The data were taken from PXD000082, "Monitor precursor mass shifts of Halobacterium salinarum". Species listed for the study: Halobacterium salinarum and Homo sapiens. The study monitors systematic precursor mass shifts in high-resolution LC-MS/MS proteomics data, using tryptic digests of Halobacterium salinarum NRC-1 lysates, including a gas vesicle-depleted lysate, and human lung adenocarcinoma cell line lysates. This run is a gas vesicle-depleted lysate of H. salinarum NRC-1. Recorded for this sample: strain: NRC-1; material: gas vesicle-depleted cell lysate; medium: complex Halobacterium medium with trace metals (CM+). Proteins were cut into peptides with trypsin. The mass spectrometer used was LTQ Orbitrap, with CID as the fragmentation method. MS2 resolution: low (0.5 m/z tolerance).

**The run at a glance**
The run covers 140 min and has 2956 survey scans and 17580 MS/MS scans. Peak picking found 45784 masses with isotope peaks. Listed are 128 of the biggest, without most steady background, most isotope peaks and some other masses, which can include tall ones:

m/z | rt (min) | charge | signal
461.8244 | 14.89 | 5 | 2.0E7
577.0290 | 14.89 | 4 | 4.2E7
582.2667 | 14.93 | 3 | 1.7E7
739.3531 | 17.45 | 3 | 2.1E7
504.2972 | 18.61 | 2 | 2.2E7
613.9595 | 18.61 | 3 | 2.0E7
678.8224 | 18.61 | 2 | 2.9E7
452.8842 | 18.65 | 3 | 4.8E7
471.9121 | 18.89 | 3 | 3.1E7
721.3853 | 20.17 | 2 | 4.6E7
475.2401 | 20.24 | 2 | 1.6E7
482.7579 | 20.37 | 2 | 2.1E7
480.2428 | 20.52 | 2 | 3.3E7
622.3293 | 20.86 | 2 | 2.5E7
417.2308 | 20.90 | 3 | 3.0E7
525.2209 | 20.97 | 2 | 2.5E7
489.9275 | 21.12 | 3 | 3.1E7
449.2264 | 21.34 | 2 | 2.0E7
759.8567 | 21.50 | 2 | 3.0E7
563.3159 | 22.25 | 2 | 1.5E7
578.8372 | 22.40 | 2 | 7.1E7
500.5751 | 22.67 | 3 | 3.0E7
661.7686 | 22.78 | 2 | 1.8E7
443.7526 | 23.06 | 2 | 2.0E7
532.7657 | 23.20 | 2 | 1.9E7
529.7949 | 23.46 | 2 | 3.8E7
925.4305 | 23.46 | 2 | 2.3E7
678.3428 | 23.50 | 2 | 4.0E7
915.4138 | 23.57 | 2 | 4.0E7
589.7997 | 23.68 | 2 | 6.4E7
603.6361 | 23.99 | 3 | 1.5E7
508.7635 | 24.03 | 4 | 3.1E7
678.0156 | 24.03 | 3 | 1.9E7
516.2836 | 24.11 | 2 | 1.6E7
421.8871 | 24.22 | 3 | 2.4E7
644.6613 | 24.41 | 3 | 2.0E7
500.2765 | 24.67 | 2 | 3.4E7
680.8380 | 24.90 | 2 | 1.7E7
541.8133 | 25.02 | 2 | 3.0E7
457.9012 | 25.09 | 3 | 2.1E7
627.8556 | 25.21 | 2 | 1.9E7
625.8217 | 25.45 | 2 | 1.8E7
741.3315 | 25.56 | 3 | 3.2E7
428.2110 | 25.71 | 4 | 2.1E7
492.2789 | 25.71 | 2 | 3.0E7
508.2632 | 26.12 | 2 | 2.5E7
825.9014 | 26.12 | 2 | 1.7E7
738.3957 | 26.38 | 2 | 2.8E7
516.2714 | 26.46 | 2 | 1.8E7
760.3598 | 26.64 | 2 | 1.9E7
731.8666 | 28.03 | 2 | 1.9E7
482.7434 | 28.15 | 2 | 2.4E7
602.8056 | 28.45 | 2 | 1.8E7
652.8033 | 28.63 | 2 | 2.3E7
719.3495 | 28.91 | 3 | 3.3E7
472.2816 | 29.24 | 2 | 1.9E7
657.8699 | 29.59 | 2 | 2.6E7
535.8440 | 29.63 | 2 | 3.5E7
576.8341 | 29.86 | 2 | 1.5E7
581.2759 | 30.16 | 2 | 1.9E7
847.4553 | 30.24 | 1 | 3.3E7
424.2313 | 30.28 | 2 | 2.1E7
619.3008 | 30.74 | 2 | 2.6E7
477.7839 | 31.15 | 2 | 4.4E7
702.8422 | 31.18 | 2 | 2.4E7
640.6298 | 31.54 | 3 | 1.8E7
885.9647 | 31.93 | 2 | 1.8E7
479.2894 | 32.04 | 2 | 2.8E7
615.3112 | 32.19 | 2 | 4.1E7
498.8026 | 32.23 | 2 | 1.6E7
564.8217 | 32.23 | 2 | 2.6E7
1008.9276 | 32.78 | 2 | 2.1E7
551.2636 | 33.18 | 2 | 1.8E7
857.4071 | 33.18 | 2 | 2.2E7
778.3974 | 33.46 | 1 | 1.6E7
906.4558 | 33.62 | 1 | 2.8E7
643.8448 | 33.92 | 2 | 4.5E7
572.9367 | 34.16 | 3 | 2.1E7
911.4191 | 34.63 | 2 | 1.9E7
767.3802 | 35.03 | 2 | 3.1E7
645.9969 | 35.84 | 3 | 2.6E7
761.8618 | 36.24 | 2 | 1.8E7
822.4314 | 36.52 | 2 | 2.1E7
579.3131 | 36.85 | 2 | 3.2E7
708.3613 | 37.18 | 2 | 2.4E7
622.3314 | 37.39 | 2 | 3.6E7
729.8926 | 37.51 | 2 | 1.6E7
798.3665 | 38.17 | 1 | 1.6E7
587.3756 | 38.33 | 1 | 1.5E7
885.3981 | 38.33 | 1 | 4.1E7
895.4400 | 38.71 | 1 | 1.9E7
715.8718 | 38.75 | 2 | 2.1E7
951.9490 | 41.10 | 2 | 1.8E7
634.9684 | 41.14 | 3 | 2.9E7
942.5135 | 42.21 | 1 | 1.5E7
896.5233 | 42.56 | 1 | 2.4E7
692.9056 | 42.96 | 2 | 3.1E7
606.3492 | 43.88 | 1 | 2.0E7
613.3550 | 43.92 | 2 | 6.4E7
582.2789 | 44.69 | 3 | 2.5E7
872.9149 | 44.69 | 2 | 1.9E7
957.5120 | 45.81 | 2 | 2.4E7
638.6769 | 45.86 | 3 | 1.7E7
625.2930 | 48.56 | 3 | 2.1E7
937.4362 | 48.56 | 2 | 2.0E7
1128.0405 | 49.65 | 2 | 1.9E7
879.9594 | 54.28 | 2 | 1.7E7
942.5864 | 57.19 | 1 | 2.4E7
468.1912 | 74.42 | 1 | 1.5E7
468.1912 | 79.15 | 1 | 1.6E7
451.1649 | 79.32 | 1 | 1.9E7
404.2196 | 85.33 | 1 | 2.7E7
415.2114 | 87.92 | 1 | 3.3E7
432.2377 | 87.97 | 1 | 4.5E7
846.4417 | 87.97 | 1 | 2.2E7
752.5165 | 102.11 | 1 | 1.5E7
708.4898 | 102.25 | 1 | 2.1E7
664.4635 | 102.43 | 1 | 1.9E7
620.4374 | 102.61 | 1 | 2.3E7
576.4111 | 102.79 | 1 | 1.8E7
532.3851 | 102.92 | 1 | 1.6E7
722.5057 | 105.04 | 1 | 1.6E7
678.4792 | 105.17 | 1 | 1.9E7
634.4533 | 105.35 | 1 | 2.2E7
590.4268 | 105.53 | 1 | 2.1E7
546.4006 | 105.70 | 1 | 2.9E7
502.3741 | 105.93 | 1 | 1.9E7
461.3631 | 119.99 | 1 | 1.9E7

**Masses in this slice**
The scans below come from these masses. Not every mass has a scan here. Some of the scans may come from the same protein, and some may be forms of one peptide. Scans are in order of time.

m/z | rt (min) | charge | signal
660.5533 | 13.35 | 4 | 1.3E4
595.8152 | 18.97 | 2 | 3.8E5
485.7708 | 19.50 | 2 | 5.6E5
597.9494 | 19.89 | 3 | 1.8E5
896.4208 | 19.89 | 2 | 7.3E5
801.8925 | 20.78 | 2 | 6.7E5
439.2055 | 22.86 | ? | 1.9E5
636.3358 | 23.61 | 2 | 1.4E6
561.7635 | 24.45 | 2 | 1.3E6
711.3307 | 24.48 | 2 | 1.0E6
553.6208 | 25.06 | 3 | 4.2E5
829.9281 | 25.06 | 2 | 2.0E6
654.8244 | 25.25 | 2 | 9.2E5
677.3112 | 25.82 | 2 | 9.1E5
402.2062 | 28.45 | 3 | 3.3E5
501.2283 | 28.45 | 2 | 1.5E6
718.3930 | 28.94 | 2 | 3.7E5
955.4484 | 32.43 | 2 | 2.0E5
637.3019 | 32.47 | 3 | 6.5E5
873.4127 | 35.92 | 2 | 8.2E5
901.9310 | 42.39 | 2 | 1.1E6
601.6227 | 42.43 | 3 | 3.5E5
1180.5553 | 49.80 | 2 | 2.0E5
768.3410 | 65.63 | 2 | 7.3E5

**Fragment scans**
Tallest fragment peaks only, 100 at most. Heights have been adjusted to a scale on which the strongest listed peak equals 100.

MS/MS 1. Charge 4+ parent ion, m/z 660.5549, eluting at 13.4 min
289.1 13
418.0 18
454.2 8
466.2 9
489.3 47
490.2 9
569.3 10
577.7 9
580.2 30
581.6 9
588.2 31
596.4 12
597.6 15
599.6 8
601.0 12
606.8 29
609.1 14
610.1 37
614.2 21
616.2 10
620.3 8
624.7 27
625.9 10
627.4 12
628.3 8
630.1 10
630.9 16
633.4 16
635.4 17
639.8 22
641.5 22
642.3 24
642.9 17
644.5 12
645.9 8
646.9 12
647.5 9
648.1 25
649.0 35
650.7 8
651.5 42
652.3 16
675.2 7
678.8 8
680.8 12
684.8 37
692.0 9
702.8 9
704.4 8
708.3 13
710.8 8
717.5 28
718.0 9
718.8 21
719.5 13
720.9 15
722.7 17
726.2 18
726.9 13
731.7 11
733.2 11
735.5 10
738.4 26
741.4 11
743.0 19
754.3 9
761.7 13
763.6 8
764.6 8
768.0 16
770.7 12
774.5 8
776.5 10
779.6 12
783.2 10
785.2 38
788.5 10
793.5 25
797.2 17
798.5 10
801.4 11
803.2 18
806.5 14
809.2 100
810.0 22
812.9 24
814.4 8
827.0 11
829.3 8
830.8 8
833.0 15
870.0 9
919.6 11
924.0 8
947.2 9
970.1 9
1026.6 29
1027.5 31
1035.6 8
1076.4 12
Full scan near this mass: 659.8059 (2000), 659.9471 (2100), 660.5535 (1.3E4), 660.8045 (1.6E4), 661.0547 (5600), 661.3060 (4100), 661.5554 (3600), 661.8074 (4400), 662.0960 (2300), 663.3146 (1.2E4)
Assigned peaks: none
Candidate: no reliable match

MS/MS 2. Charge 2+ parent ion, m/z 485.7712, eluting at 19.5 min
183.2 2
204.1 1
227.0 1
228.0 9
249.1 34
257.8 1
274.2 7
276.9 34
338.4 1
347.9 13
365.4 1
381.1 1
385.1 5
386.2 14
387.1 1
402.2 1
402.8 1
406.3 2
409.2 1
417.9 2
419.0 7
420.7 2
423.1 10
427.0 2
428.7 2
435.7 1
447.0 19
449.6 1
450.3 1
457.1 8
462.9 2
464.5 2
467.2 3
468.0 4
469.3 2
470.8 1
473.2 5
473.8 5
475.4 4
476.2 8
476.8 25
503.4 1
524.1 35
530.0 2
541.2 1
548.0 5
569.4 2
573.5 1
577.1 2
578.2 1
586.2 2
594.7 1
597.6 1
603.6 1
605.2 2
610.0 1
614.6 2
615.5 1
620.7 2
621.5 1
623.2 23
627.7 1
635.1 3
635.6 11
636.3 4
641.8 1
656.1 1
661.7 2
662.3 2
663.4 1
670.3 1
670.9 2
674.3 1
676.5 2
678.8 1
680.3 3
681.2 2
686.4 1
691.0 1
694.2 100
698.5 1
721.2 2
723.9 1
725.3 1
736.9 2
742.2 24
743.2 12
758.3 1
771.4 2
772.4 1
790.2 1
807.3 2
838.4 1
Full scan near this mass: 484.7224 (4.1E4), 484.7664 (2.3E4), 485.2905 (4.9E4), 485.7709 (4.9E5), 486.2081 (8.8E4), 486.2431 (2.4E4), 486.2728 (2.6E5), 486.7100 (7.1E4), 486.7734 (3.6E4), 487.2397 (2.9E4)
Assigned peaks: 423.1 is y4, 524.1 is y5 +T, 623.2 is y6 +V, 694.2 is y7 +A, 807.3 is y8 +L, 276.9 is b2 +YL, 347.9 is b3 +A, 447.0 is b4 +V, 548.0 is b5 +T, 605.2 is y6-H2O, 249.1 is a2, 476.8 is precursor-H2O^2
Candidate: YLAVTPVAH
How sure: 99%
Could also be: none found
Protein: Small ribosomal subunit protein uS7 (rps7, P0CX01)

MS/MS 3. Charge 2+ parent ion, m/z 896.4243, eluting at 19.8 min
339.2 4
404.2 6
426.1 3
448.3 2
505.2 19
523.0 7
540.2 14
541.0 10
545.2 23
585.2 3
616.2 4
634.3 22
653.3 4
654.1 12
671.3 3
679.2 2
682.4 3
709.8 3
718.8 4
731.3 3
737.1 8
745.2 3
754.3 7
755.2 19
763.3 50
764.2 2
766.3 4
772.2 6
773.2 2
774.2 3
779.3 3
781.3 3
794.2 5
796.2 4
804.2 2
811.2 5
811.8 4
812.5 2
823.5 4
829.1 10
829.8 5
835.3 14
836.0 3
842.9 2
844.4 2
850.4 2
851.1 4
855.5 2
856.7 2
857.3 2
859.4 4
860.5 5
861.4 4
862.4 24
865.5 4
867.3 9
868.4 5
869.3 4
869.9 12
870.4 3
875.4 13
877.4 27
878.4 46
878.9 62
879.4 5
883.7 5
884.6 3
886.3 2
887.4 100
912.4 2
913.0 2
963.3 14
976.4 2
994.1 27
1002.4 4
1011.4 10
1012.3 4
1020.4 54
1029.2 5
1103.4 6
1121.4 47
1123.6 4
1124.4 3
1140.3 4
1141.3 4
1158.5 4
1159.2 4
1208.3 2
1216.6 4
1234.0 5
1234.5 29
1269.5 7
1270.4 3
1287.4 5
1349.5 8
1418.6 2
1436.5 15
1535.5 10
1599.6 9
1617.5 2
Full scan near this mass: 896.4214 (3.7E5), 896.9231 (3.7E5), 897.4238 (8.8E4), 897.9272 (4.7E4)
Assigned peaks: 404.2 is y3 +NDR, 505.2 is y4 +T, 634.3 is y5 +E, 763.3 is y6 +E, 862.4 is y7 +V, 963.3 is y8 +T, 1020.4 is y9 +G, 1121.4 is y10 +T, 1234.5 is y11 +L, 1349.5 is y12 +D, 1436.5 is y13 +S, 1535.5 is y14 +V, 671.3 is b6, 772.2 is b7 +T, 829.1 is b8 +G, 1158.5 is b11 +TVE, 1287.4 is b12 +E, 616.2 is y5-H2O, 745.2 is y6-H2O, 1002.4 is y9-H2O, 1103.4 is y10-H2O, 1216.6 is y11-H2O, 1418.6 is y13-H2O, 339.2 is b3-NH3, 426.1 is b4-NH3, 540.2 is b5-H2O, 653.3 is b6-H2O, 654.1 is b6-NH3, 754.3 is b7-H2O, 755.2 is b7-NH3, 912.4 is b9-H2O, 1011.4 is b10-H2O, 1269.5 is b12-H2O, 1599.6 is b15-H2O, 887.4 is precursor-H2O^2, 764.2 is y6 isotope, 773.2 is b7 isotope
Candidate: QQVSDLTGTVEETNDR
How sure: 99%
Could also be: none found
Protein: Uncharacterized protein (VNG_0604H, Q9HRP4)

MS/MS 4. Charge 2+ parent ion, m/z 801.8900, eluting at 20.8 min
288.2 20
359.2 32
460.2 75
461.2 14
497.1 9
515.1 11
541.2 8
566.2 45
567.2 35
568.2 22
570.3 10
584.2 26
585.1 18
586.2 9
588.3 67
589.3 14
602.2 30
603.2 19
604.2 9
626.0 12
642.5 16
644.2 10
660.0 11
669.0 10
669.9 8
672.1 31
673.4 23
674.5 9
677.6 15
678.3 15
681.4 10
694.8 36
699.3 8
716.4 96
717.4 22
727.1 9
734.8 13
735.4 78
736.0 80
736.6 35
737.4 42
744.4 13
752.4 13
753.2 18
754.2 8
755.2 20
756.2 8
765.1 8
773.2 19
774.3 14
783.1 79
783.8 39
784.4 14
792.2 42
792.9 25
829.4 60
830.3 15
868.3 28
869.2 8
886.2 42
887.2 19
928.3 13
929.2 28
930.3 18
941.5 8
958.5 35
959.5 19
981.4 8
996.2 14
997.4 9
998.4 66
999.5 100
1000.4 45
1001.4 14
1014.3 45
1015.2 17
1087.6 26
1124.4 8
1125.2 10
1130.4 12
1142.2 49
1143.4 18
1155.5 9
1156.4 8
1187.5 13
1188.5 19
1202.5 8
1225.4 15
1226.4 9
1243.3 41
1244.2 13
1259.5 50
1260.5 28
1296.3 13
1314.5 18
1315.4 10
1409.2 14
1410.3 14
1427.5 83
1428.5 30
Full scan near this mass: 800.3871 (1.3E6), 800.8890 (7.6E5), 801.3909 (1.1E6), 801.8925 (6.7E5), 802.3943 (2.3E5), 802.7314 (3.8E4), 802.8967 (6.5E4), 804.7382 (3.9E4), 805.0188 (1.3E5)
Assigned peaks: 288.2 is y2 +IR, 359.2 is y3 +A, 460.2 is y4 +T, 588.3 is y5 +Q, 716.4 is y6 +Q, 829.4 is y7 +L, 958.5 is y8 +E, 1087.6 is y9 +E, 1202.5 is y10 +D, 1259.5 is y11 +G, 694.8 is y12^2 +E, 744.4 is y13^2 +V, 515.1 is b6, 644.2 is b7 +E, 773.2 is b8 +E, 886.2 is b9 +L, 1014.3 is b10 +Q, 1142.2 is b11 +Q, 1243.3 is b12 +T, 1314.5 is b13 +A, 1427.5 is b14 +I, 570.3 is y5-H2O, 699.3 is y6-NH3, 497.1 is b6-H2O, 755.2 is b8-H2O, 868.3 is b9-H2O, 1124.4 is b11-H2O, 1225.4 is b12-H2O, 792.2 is precursor-H2O^2, 461.2 is y4 isotope, 589.3 is y5 isotope, 717.4 is y6 isotope, 756.2 is b8-H2O isotope, 830.3 is y7 isotope, 869.2 is b9-H2O isotope, 887.2 is b9 isotope, 959.5 is y8 isotope, 1015.2 is b10 isotope, 1143.4 is b11 isotope, 1226.4 is b12-H2O isotope, 1244.2 is b12 isotope, 1260.5 is y11 isotope, 1315.4 is b13 isotope, 1428.5 is b14 isotope
Candidate: GGVEGDEELQQTAIR with an M+1 precursor
How sure: 99%
Could also be: none found
Protein: Bis(5'-nucleosyl)-tetraphosphatase [asymmetrical] (apa, Q9HS29)

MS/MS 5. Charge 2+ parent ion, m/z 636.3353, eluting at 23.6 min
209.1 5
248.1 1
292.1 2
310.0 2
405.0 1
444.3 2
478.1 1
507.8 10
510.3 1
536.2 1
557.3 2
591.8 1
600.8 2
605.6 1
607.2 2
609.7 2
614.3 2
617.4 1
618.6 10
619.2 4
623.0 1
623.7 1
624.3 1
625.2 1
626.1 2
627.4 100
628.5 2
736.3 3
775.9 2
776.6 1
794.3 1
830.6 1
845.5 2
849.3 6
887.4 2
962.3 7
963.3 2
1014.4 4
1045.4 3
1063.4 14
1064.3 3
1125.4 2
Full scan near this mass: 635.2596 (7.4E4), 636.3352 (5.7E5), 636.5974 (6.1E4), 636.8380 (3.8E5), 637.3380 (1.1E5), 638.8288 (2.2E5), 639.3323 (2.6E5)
Assigned peaks: 478.1 is y4, 736.3 is y6 +EE, 849.3 is y7 +I, 962.3 is y8 +I, 1063.4 is y9 +T, 209.1 is b2 +AH, 536.2 is b5 +TII, 794.3 is b7 +EE, 1125.4 is b10 +SML, 1045.4 is y9-H2O, 292.1 is b3-H2O, 627.4 is precursor-H2O^2, 963.3 is y8 isotope, 1064.3 is y9 isotope
Candidate: AHTIIEESMLK
How sure: 99%
Could also be: none found
Protein: Ribonuclease II family protein (vacB, Q9HM91)

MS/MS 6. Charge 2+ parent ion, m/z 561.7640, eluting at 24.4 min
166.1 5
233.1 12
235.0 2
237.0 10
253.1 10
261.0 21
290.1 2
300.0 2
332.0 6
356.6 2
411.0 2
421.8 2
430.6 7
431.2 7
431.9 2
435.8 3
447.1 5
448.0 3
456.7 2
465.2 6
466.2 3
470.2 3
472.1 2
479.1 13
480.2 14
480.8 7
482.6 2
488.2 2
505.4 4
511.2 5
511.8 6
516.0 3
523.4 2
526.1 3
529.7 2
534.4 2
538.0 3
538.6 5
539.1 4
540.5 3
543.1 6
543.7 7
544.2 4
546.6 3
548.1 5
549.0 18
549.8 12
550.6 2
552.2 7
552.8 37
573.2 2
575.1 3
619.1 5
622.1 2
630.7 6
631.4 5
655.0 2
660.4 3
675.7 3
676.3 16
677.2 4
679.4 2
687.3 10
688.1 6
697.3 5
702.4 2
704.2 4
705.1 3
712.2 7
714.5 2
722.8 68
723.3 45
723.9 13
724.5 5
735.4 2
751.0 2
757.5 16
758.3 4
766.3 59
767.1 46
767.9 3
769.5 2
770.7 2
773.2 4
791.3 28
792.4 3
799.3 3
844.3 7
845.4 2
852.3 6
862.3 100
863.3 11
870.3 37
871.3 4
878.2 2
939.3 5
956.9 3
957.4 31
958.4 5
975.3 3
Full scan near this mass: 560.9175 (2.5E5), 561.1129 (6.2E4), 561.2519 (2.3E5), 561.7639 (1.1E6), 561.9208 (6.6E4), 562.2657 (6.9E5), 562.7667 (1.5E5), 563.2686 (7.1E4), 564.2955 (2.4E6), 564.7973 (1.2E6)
Assigned peaks: 166.1 is y1 +F, 253.1 is y2 +S, 548.1 is y5 +HSA, 619.1 is y6 +A, 676.3 is y7 +G, 791.3 is y8 +D, 862.3 is y9 +A, 261.0 is b2 +FL, 332.0 is b3 +A, 447.1 is b4 +D, 712.2 is b7 +GAH, 799.3 is b8 +S, 870.3 is b9 +A, 957.4 is b10 +S, 235.0 is y2-H2O, 773.2 is y8-H2O, 844.3 is y9-H2O, 852.3 is b9-H2O, 939.3 is b10-H2O, 233.1 is a2, 479.1 is b10^2 or y10-H2O^2, 552.8 is precursor-H2O^2, 677.2 is y7 isotope, 792.4 is y8 isotope, 845.4 is y9-H2O isotope, 863.3 is y9 isotope, 871.3 is b9 isotope, 958.4 is b10 isotope
Candidate: FLADGAHSASF
How sure: 99%
Could also be: none found
Protein: Small ribosomal subunit protein uS7 (rps7, P0CX01)

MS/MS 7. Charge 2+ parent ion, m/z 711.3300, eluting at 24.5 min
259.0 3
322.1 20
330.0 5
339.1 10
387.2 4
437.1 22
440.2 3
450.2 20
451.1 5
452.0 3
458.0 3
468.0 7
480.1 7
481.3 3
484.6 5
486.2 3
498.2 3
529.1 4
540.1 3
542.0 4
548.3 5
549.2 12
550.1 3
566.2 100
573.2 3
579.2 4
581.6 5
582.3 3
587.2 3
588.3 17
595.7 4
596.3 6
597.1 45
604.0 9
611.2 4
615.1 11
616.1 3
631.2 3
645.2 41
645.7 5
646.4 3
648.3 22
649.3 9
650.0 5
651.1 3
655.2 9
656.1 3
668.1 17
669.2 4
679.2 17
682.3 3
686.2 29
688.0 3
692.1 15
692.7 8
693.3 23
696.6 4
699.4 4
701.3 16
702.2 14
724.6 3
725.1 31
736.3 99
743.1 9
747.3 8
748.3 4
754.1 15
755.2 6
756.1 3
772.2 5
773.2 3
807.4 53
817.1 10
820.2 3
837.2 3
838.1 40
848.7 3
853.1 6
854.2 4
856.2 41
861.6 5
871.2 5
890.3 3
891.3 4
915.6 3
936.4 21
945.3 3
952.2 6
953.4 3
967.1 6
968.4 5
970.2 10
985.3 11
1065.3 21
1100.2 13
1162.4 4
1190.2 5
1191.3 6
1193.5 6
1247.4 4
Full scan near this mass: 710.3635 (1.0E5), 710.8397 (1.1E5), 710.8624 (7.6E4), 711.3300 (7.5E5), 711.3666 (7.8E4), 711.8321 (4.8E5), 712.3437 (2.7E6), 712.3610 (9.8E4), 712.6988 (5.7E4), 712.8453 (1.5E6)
Assigned peaks: 322.1 is y2 +FR, 437.1 is y3 +D, 566.2 is y4 +E, 679.2 is y5 +I, 736.3 is y6 +G, 807.4 is y7 +A, 936.4 is y8 +E, 1065.3 is y9 +E, 1193.5 is y10 +Q, 486.2 is b4, 615.1 is b5 +E, 686.2 is b6 +A, 743.1 is b7 +G, 856.2 is b8 +I, 985.3 is b9 +E, 1247.4 is b11 +DF, 549.2 is y4-NH3, 588.3 is y10-H2O^2, 339.1 is b3-H2O, 668.1 is b6-H2O, 587.2 is a5, 597.1 is y10^2 or b5-H2O, 550.1 is y4-NH3 isotope, 616.1 is b5 isotope
Candidate: EVQEEAGIEDFR
How sure: 99%
Could also be: none found
Protein: Bis(5'-nucleosyl)-tetraphosphatase [asymmetrical] (apa, Q9HS29)

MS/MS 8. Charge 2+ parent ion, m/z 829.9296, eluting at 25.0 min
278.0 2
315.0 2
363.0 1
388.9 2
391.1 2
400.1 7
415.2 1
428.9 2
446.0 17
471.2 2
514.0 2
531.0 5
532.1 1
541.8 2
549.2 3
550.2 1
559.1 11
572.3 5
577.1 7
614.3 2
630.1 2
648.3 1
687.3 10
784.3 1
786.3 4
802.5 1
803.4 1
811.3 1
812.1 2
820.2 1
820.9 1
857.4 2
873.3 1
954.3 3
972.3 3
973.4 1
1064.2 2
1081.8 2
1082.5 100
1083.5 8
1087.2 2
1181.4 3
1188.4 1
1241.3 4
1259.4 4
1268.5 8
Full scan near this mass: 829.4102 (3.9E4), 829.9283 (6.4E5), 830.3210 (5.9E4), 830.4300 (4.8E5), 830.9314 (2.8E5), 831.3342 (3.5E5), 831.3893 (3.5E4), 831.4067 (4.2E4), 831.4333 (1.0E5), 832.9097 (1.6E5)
Assigned peaks: 400.1 is y3 +PQR, 471.2 is y4 +A, 572.3 is y5 +T, 687.3 is y6 +D, 786.3 is y7 +V, 857.4 is y8 +A, 1082.5 is y10 +PQ, 1181.4 is y11 +V, 1268.5 is y12 +S, 577.1 is b6, 972.3 is b10, 1259.4 is b13 +DTA, 559.1 is b6-H2O, 954.3 is b10-H2O, 1241.3 is b13-H2O, 549.2 is a6, 973.4 is b10 isotope, 1083.5 is y10 isotope
Candidate: YGGISVPQAVDTAPQR
How sure: 99%
Could also be: none found
Protein: Small ribosomal subunit protein uS7 (rps7, P0CX01)

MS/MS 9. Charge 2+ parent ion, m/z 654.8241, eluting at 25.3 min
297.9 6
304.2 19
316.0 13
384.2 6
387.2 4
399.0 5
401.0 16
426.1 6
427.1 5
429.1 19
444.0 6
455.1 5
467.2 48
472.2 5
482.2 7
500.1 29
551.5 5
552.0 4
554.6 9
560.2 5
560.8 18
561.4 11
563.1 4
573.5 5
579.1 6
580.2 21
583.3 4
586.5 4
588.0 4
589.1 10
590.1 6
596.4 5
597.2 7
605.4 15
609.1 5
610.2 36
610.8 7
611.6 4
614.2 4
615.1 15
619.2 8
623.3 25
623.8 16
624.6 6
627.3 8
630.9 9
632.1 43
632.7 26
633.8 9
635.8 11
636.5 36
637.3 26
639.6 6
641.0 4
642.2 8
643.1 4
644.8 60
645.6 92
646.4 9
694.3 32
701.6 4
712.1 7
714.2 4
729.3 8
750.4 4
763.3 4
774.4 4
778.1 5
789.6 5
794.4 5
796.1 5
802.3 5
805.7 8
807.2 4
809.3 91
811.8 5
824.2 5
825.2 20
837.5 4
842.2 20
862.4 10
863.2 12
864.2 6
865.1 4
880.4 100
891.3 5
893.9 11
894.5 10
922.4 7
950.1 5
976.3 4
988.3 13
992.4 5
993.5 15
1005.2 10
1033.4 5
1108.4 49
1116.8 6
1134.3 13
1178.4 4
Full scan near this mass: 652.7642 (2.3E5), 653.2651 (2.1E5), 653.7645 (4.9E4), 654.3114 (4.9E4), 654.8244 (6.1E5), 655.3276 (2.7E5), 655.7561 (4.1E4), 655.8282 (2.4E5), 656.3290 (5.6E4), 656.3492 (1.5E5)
Assigned peaks: 304.2 is y2 +ER, 467.2 is y3 +Y, 580.2 is y4 +L, 694.3 is y5 +N, 809.3 is y6 +D, 880.4 is y7 +A, 993.5 is y8 +L, 1108.4 is y9 +D, 554.6 is y9^2, 605.4 is y10^2 +T, 316.0 is b3 +VTD, 429.1 is b4 +L, 500.1 is b5 +A, 615.1 is b6 +D, 729.3 is b7 +N, 842.2 is b8 +L, 1134.3 is b10 +YE, 862.4 is y7-H2O, 482.2 is b5-H2O, 597.2 is b6-H2O, 825.2 is b8-NH3, 472.2 is a5, 645.6 is precursor-H2O^2
Candidate: VTDLADNLYER
How sure: 99%
Could also be: none found
Protein: Uncharacterized protein (VNG_0604H, Q9HRP4)

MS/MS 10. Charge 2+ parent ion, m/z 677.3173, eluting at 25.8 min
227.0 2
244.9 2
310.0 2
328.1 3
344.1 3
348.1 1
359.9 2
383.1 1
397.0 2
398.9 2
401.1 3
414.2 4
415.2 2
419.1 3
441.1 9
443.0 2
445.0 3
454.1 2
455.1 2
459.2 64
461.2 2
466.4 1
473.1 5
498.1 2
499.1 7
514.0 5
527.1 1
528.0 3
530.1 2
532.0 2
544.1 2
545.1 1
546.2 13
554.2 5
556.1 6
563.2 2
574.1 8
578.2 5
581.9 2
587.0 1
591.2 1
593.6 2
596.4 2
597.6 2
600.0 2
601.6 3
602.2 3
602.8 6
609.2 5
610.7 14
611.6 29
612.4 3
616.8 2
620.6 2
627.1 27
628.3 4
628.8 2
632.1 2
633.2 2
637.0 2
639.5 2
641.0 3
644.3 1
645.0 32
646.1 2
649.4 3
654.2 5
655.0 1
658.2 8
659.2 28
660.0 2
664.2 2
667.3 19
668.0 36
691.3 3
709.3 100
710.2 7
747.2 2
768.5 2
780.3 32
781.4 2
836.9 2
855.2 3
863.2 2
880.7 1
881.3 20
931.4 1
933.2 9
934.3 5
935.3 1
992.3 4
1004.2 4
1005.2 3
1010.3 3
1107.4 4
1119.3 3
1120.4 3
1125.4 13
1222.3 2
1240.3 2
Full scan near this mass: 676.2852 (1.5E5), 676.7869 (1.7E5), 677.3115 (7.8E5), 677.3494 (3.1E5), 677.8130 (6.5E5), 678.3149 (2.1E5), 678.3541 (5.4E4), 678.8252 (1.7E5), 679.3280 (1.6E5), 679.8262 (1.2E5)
Assigned peaks: 499.1 is y4, 709.3 is y6 +PL, 780.3 is y7 +A, 881.3 is y8 +T, 441.1 is y8^2, 1010.3 is y9 +E, 1125.4 is y10 +D, 473.1 is b4, 574.1 is b5 +T, 645.0 is b6 +A, 855.2 is b8 +PL, 691.3 is y6-H2O, 556.1 is b5-H2O, 627.1 is b6-H2O, 445.0 is a4, 546.2 is a5, 611.6 is b11^2 or y11-H2O^2, 668.0 is precursor-H2O^2, 628.3 is b6-H2O isotope, 646.1 is b6 isotope, 710.2 is y6 isotope, 781.4 is y7 isotope
Candidate: LDDETAPLHDDL
How sure: 90%
Could also be: none found
Protein: Ribonuclease II family protein (vacB, Q9HM91)

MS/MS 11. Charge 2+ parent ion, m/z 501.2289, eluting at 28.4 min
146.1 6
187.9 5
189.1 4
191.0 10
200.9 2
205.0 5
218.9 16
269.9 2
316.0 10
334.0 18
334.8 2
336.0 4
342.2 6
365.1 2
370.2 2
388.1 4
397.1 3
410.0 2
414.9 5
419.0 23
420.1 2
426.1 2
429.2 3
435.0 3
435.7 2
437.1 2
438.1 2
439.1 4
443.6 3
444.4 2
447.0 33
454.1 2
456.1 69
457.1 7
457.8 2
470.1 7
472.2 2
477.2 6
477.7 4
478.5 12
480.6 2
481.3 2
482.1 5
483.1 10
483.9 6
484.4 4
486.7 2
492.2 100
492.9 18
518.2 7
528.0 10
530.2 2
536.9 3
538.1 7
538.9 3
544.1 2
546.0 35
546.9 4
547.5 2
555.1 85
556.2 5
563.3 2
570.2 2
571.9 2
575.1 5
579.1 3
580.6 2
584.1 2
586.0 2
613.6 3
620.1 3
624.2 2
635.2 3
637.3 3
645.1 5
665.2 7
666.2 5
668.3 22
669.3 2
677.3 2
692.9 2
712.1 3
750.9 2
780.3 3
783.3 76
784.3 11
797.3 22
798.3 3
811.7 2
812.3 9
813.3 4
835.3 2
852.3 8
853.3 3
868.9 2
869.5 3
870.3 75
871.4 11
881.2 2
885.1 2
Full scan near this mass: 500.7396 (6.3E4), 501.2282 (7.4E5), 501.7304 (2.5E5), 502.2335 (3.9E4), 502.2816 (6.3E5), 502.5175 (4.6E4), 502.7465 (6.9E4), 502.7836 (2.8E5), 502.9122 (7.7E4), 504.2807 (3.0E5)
Assigned peaks: 205.0 is y1 +W, 456.1 is y3 +NH, 555.1 is y4 +V, 668.3 is y5 +L, 783.3 is y6 +D, 870.3 is y7 +S, 218.9 is b2 +MS, 334.0 is b3 +D, 447.0 is b4 +L, 546.0 is b5 +V, 797.3 is b7 +NH, 438.1 is y3-H2O, 538.1 is y4-NH3, 316.0 is b3-H2O, 429.2 is b4-H2O, 780.3 is b7-NH3, 191.0 is a2, 492.2 is precursor-H2O^2, 492.9 is precursor-NH3^2, 457.1 is y3 isotope, 546.9 is b5 isotope, 556.2 is y4 isotope, 669.3 is y5 isotope, 784.3 is y6 isotope, 798.3 is b7 isotope, 871.4 is y7 isotope
Candidate: MSDLVNHW
How sure: 99%
Could also be: none found
Protein: Ribonuclease II family protein (vacB, Q9HM91)

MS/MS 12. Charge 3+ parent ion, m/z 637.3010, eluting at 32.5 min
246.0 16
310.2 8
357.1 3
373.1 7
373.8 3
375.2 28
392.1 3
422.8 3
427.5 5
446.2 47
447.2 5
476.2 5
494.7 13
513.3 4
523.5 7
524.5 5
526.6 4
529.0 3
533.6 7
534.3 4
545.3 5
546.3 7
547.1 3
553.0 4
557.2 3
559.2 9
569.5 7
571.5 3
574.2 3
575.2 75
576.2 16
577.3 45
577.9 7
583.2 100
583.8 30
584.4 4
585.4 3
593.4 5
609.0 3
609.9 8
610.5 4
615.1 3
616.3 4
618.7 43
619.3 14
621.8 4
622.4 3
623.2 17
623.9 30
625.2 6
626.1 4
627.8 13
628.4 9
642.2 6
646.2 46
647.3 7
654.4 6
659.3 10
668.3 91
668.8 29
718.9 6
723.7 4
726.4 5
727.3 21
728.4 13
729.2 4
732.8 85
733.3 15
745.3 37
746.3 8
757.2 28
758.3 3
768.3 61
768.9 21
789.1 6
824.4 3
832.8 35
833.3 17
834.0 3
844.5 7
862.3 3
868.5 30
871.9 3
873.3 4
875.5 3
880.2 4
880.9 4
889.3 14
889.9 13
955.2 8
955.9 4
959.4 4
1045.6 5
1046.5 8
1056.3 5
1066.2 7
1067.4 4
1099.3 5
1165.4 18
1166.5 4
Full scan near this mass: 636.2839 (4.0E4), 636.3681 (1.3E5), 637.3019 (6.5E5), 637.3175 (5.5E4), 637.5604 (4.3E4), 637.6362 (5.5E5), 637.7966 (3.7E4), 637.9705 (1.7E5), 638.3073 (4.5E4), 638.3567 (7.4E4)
Assigned peaks: 246.0 is y2 +AR, 375.2 is y3 +E, 446.2 is y4 +A, 575.2 is y5 +E, 646.2 is y6 +A, 745.3 is y7 +V, 959.4 is y9 +DV, 577.3 is y11^2 +PP, 757.2 is b6, 476.2 is b8^2 +PP, 1165.4 is b10 +DV, 583.2 is b10^2, 668.3 is b12^2 +VA, 732.8 is b13^2 +E, 768.3 is b14^2 +A, 832.8 is b15^2 +E, 868.5 is b16^2 +A, 357.1 is y3-H2O, 557.2 is y5-H2O, 727.3 is y7-H2O, 623.9 is b11-H2O^2, 659.3 is b12-H2O^2, 447.2 is y4 isotope, 576.2 is y5 isotope, 647.3 is y6 isotope, 746.3 is y7 isotope, 758.3 is b6 isotope, 1166.5 is b10 isotope
Candidate: DLHDEFPPDVVAEAEAR
How sure: 99%
Could also be: none found
Protein: Ribonuclease II family protein (vacB, Q9HM91)

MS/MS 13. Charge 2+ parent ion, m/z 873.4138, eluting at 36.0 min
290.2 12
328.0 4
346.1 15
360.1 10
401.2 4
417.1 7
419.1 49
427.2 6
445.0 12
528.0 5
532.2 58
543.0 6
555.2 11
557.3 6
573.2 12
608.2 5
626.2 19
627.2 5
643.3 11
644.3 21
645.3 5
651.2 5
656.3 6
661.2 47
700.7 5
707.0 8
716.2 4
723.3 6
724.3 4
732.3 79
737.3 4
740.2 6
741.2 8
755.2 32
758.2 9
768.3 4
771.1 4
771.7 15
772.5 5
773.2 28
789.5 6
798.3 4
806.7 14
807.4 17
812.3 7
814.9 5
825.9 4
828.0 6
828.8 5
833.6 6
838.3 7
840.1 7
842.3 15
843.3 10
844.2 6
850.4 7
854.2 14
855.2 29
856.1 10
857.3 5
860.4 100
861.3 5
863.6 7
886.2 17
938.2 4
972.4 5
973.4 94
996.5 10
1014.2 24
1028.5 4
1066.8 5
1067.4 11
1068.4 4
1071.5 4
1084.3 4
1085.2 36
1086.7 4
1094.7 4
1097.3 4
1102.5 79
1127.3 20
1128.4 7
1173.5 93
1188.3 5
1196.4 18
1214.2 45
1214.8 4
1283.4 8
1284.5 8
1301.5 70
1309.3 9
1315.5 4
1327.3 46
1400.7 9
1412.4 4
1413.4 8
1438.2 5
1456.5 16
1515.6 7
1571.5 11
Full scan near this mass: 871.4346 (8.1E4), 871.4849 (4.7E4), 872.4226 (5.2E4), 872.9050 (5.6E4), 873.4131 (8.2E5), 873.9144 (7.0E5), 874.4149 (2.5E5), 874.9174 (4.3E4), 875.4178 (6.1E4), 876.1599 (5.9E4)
Assigned peaks: 290.2 is y2 +DR, 419.1 is y3 +E, 532.2 is y4 +I, 661.2 is y5 +E, 732.3 is y6 +A, 860.4 is y7 +Q, 973.4 is y8 +I, 1102.5 is y9 +E, 1173.5 is y10 +A, 1301.5 is y11 +Q, 651.2 is y11^2, 1400.7 is y12 +V, 1515.6 is y13 +D, 758.2 is y13^2, 346.1 is b3 +TED, 445.0 is b4 +V, 573.2 is b5 +Q, 644.3 is b6 +A, 773.2 is b7 +E, 1456.5 is b13, 401.2 is y3-H2O, 643.3 is y5-H2O, 842.3 is y7-H2O, 328.0 is b3-H2O, 427.2 is b4-H2O, 555.2 is b5-H2O, 626.2 is b6-H2O, 755.2 is b7-H2O, 996.5 is b9-H2O, 1067.4 is b10-H2O, 1196.4 is b11-H2O, 417.1 is a4, 645.3 is b6 isotope, 861.3 is y7 isotope
Candidate: TEDVQAEIQAEIEDR
How sure: 99%
Could also be: none found
Protein: Ribonuclease II family protein (vacB, Q9HM91)

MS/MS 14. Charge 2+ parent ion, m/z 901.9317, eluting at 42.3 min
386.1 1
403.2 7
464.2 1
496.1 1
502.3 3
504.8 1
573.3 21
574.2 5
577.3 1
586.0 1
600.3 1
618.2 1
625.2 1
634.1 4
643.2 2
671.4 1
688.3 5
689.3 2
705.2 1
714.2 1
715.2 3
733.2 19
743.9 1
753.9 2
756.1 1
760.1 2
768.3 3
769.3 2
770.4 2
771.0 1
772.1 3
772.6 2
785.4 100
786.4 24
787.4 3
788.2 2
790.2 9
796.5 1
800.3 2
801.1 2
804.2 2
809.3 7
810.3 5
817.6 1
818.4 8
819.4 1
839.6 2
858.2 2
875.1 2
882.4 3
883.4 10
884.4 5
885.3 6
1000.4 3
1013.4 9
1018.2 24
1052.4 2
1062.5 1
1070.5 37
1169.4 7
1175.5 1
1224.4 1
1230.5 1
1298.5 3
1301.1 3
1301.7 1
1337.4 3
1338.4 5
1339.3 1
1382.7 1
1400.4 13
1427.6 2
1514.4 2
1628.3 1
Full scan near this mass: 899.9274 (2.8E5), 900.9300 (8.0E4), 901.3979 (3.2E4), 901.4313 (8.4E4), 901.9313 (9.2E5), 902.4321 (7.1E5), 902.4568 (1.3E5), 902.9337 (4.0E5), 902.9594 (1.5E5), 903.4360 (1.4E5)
Assigned peaks: 403.2 is y3 +NNR, 502.3 is y4 +V, 573.3 is y5 +A, 688.3 is y6 +D, 785.4 is y7 +P, 1013.4 is y9 +LD, 1070.5 is y10 +G, 1169.4 is y11 +V, 1298.5 is y12 +E, 634.1 is b5, 733.2 is b6 +V, 790.2 is b7 +G, 1018.2 is b9 +LD, 1400.4 is b13, 768.3 is y7-NH3, 882.4 is y8-H2O, 883.4 is y8-NH3, 715.2 is b6-H2O, 772.1 is b7-H2O, 885.3 is b8-H2O, 1000.4 is b9-H2O, 574.2 is y5 isotope, 689.3 is y6 isotope, 786.4 is y7 isotope, 884.4 is y8-NH3 isotope
Candidate: DFLEEVGLDPDAVNNR
How sure: 99%
Could also be: none found
Protein: Ribonuclease II family protein (vacB, Q9HM91)

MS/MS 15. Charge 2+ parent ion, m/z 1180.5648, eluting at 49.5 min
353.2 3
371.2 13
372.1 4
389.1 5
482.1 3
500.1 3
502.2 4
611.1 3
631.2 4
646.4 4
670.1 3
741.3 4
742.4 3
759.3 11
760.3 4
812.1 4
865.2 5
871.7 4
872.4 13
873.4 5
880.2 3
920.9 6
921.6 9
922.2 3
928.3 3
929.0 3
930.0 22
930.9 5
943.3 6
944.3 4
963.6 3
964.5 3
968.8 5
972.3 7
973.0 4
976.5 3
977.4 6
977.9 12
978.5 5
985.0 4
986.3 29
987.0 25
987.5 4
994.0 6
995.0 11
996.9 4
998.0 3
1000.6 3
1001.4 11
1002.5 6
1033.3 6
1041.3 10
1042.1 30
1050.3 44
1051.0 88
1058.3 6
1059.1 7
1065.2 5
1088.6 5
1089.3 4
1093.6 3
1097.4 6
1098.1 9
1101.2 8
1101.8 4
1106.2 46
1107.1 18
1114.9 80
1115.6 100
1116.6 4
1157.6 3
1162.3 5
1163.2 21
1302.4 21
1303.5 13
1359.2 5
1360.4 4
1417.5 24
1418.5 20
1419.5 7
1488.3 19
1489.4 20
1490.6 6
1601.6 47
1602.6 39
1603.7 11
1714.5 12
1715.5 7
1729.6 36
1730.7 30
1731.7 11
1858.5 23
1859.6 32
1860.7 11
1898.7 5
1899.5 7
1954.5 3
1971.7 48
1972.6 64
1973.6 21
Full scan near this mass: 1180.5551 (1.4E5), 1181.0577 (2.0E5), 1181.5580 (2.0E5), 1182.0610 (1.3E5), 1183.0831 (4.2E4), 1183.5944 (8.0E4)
Assigned peaks: 389.1 is y3 +QEL, 502.2 is y4 +I, 631.2 is y5 +E, 759.3 is y6 +Q, 943.3 is y8 +AL, 1058.3 is y9 +D, 1714.5 is y14, 1898.7 is y16 +PS, 1001.4 is b9, 1302.4 is b11 +WD, 1417.5 is b12 +D, 1601.6 is b14 +AL, 1729.6 is b15 +Q, 1858.5 is b16 +E, 930.0 is b16^2, 1971.7 is b17 +I, 986.3 is b17^2, 1050.3 is b18^2 +Q, 1114.9 is b19^2 +E, 741.3 is y6-H2O, 872.4 is y7 or b8, 1041.3 is y9-NH3 or b18-H2O^2, 1488.3 is b13 or y12, 760.3 is y6 isotope, 944.3 is y8 isotope, 1002.5 is b9 isotope, 1303.5 is b11 isotope, 1418.5 is b12 isotope, 1602.6 is b14 isotope, 1715.5 is y14 isotope, 1730.7 is b15 isotope, 1859.6 is b16 isotope, 1899.5 is y16 isotope, 1972.6 is b17 isotope
Candidate: VHPQPSPEEWDDALQEIQEL
How sure: 90%
Could also be: none found
Protein: Ribonuclease II family protein (vacB, Q9HM91)

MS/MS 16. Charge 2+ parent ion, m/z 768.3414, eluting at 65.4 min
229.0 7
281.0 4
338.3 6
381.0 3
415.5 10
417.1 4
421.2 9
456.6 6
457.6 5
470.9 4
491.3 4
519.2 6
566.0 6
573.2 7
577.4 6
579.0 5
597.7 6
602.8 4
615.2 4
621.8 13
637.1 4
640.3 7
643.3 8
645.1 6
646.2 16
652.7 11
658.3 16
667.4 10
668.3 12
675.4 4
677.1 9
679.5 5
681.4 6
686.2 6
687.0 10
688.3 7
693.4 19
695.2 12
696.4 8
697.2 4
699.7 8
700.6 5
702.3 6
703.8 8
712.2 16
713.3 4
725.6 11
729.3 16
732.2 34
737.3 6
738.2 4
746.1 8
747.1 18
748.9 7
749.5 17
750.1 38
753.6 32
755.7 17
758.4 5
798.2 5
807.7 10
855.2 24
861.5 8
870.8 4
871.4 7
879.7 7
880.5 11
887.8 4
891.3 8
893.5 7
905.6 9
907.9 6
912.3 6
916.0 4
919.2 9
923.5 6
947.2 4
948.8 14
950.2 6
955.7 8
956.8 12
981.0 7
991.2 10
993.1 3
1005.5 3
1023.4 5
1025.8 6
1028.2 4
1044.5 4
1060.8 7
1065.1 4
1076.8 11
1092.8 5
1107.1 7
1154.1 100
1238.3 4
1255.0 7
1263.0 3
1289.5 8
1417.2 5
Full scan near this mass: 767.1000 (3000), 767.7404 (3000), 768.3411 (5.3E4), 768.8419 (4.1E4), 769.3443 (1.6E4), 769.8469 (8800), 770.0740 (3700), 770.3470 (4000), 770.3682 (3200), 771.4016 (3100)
Assigned peaks: none
Candidate: unknown

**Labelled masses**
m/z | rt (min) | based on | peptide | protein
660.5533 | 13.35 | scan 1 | unknown | -
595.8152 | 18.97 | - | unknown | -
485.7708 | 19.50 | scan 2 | YLAVTPVAH | rps7
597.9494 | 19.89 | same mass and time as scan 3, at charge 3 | QQVSDLTGTVEETNDR | Uncharacterized protein (Q9HRP4)
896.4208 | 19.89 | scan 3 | QQVSDLTGTVEETNDR | Uncharacterized protein (Q9HRP4)
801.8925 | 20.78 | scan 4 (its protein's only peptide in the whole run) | GGVEGDEELQQTAIR with an M+1 precursor | apa (rests on one peptide)
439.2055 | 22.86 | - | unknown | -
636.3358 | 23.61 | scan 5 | AHTIIEESMLK | vacB
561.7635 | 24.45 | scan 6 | FLADGAHSASF | rps7
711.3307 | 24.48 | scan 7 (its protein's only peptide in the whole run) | EVQEEAGIEDFR | apa (rests on one peptide)
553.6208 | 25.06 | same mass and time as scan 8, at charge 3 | YGGISVPQAVDTAPQR | rps7
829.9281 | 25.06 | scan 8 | YGGISVPQAVDTAPQR | rps7
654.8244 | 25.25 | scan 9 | VTDLADNLYER | Uncharacterized protein (Q9HRP4)
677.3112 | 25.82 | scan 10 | LDDETAPLHDDL | vacB
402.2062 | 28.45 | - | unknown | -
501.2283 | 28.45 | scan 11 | MSDLVNHW | vacB
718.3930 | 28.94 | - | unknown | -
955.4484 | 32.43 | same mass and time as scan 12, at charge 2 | DLHDEFPPDVVAEAEAR | vacB
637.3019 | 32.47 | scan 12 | DLHDEFPPDVVAEAEAR | vacB
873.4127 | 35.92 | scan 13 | TEDVQAEIQAEIEDR | vacB
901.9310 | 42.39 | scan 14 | DFLEEVGLDPDAVNNR | vacB
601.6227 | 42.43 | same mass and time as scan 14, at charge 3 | DFLEEVGLDPDAVNNR | vacB
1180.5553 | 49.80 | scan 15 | VHPQPSPEEWDDALQEIQEL | vacB
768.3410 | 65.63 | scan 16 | unknown | -

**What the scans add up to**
- Scans 2, 6 and 8: 3 peptides of Small ribosomal subunit protein uS7 (rps7, P0CX01). These scans cover residues 49-57, 136-151 and 159-169 of its 210 residues.
- Scans 3 and 9: 2 peptides of Uncharacterized protein (VNG_0604H, Q9HRP4). These scans cover residues 13-23 and 29-44 of its 93 residues.
- Scans 4 and 7: 2 peptides of Bis(5'-nucleosyl)-tetraphosphatase [asymmetrical] (apa, Q9HS29). These scans cover residues 37-63 of its 142 residues.
- Scans 5, 10, 11, 12, 13, 14 and 15: 7 peptides of Ribonuclease II family protein (vacB, Q9HM91). These scans cover residues 39-70, 200-211, 240-250, 271-290, 361-368 and 402-417 of its 429 residues.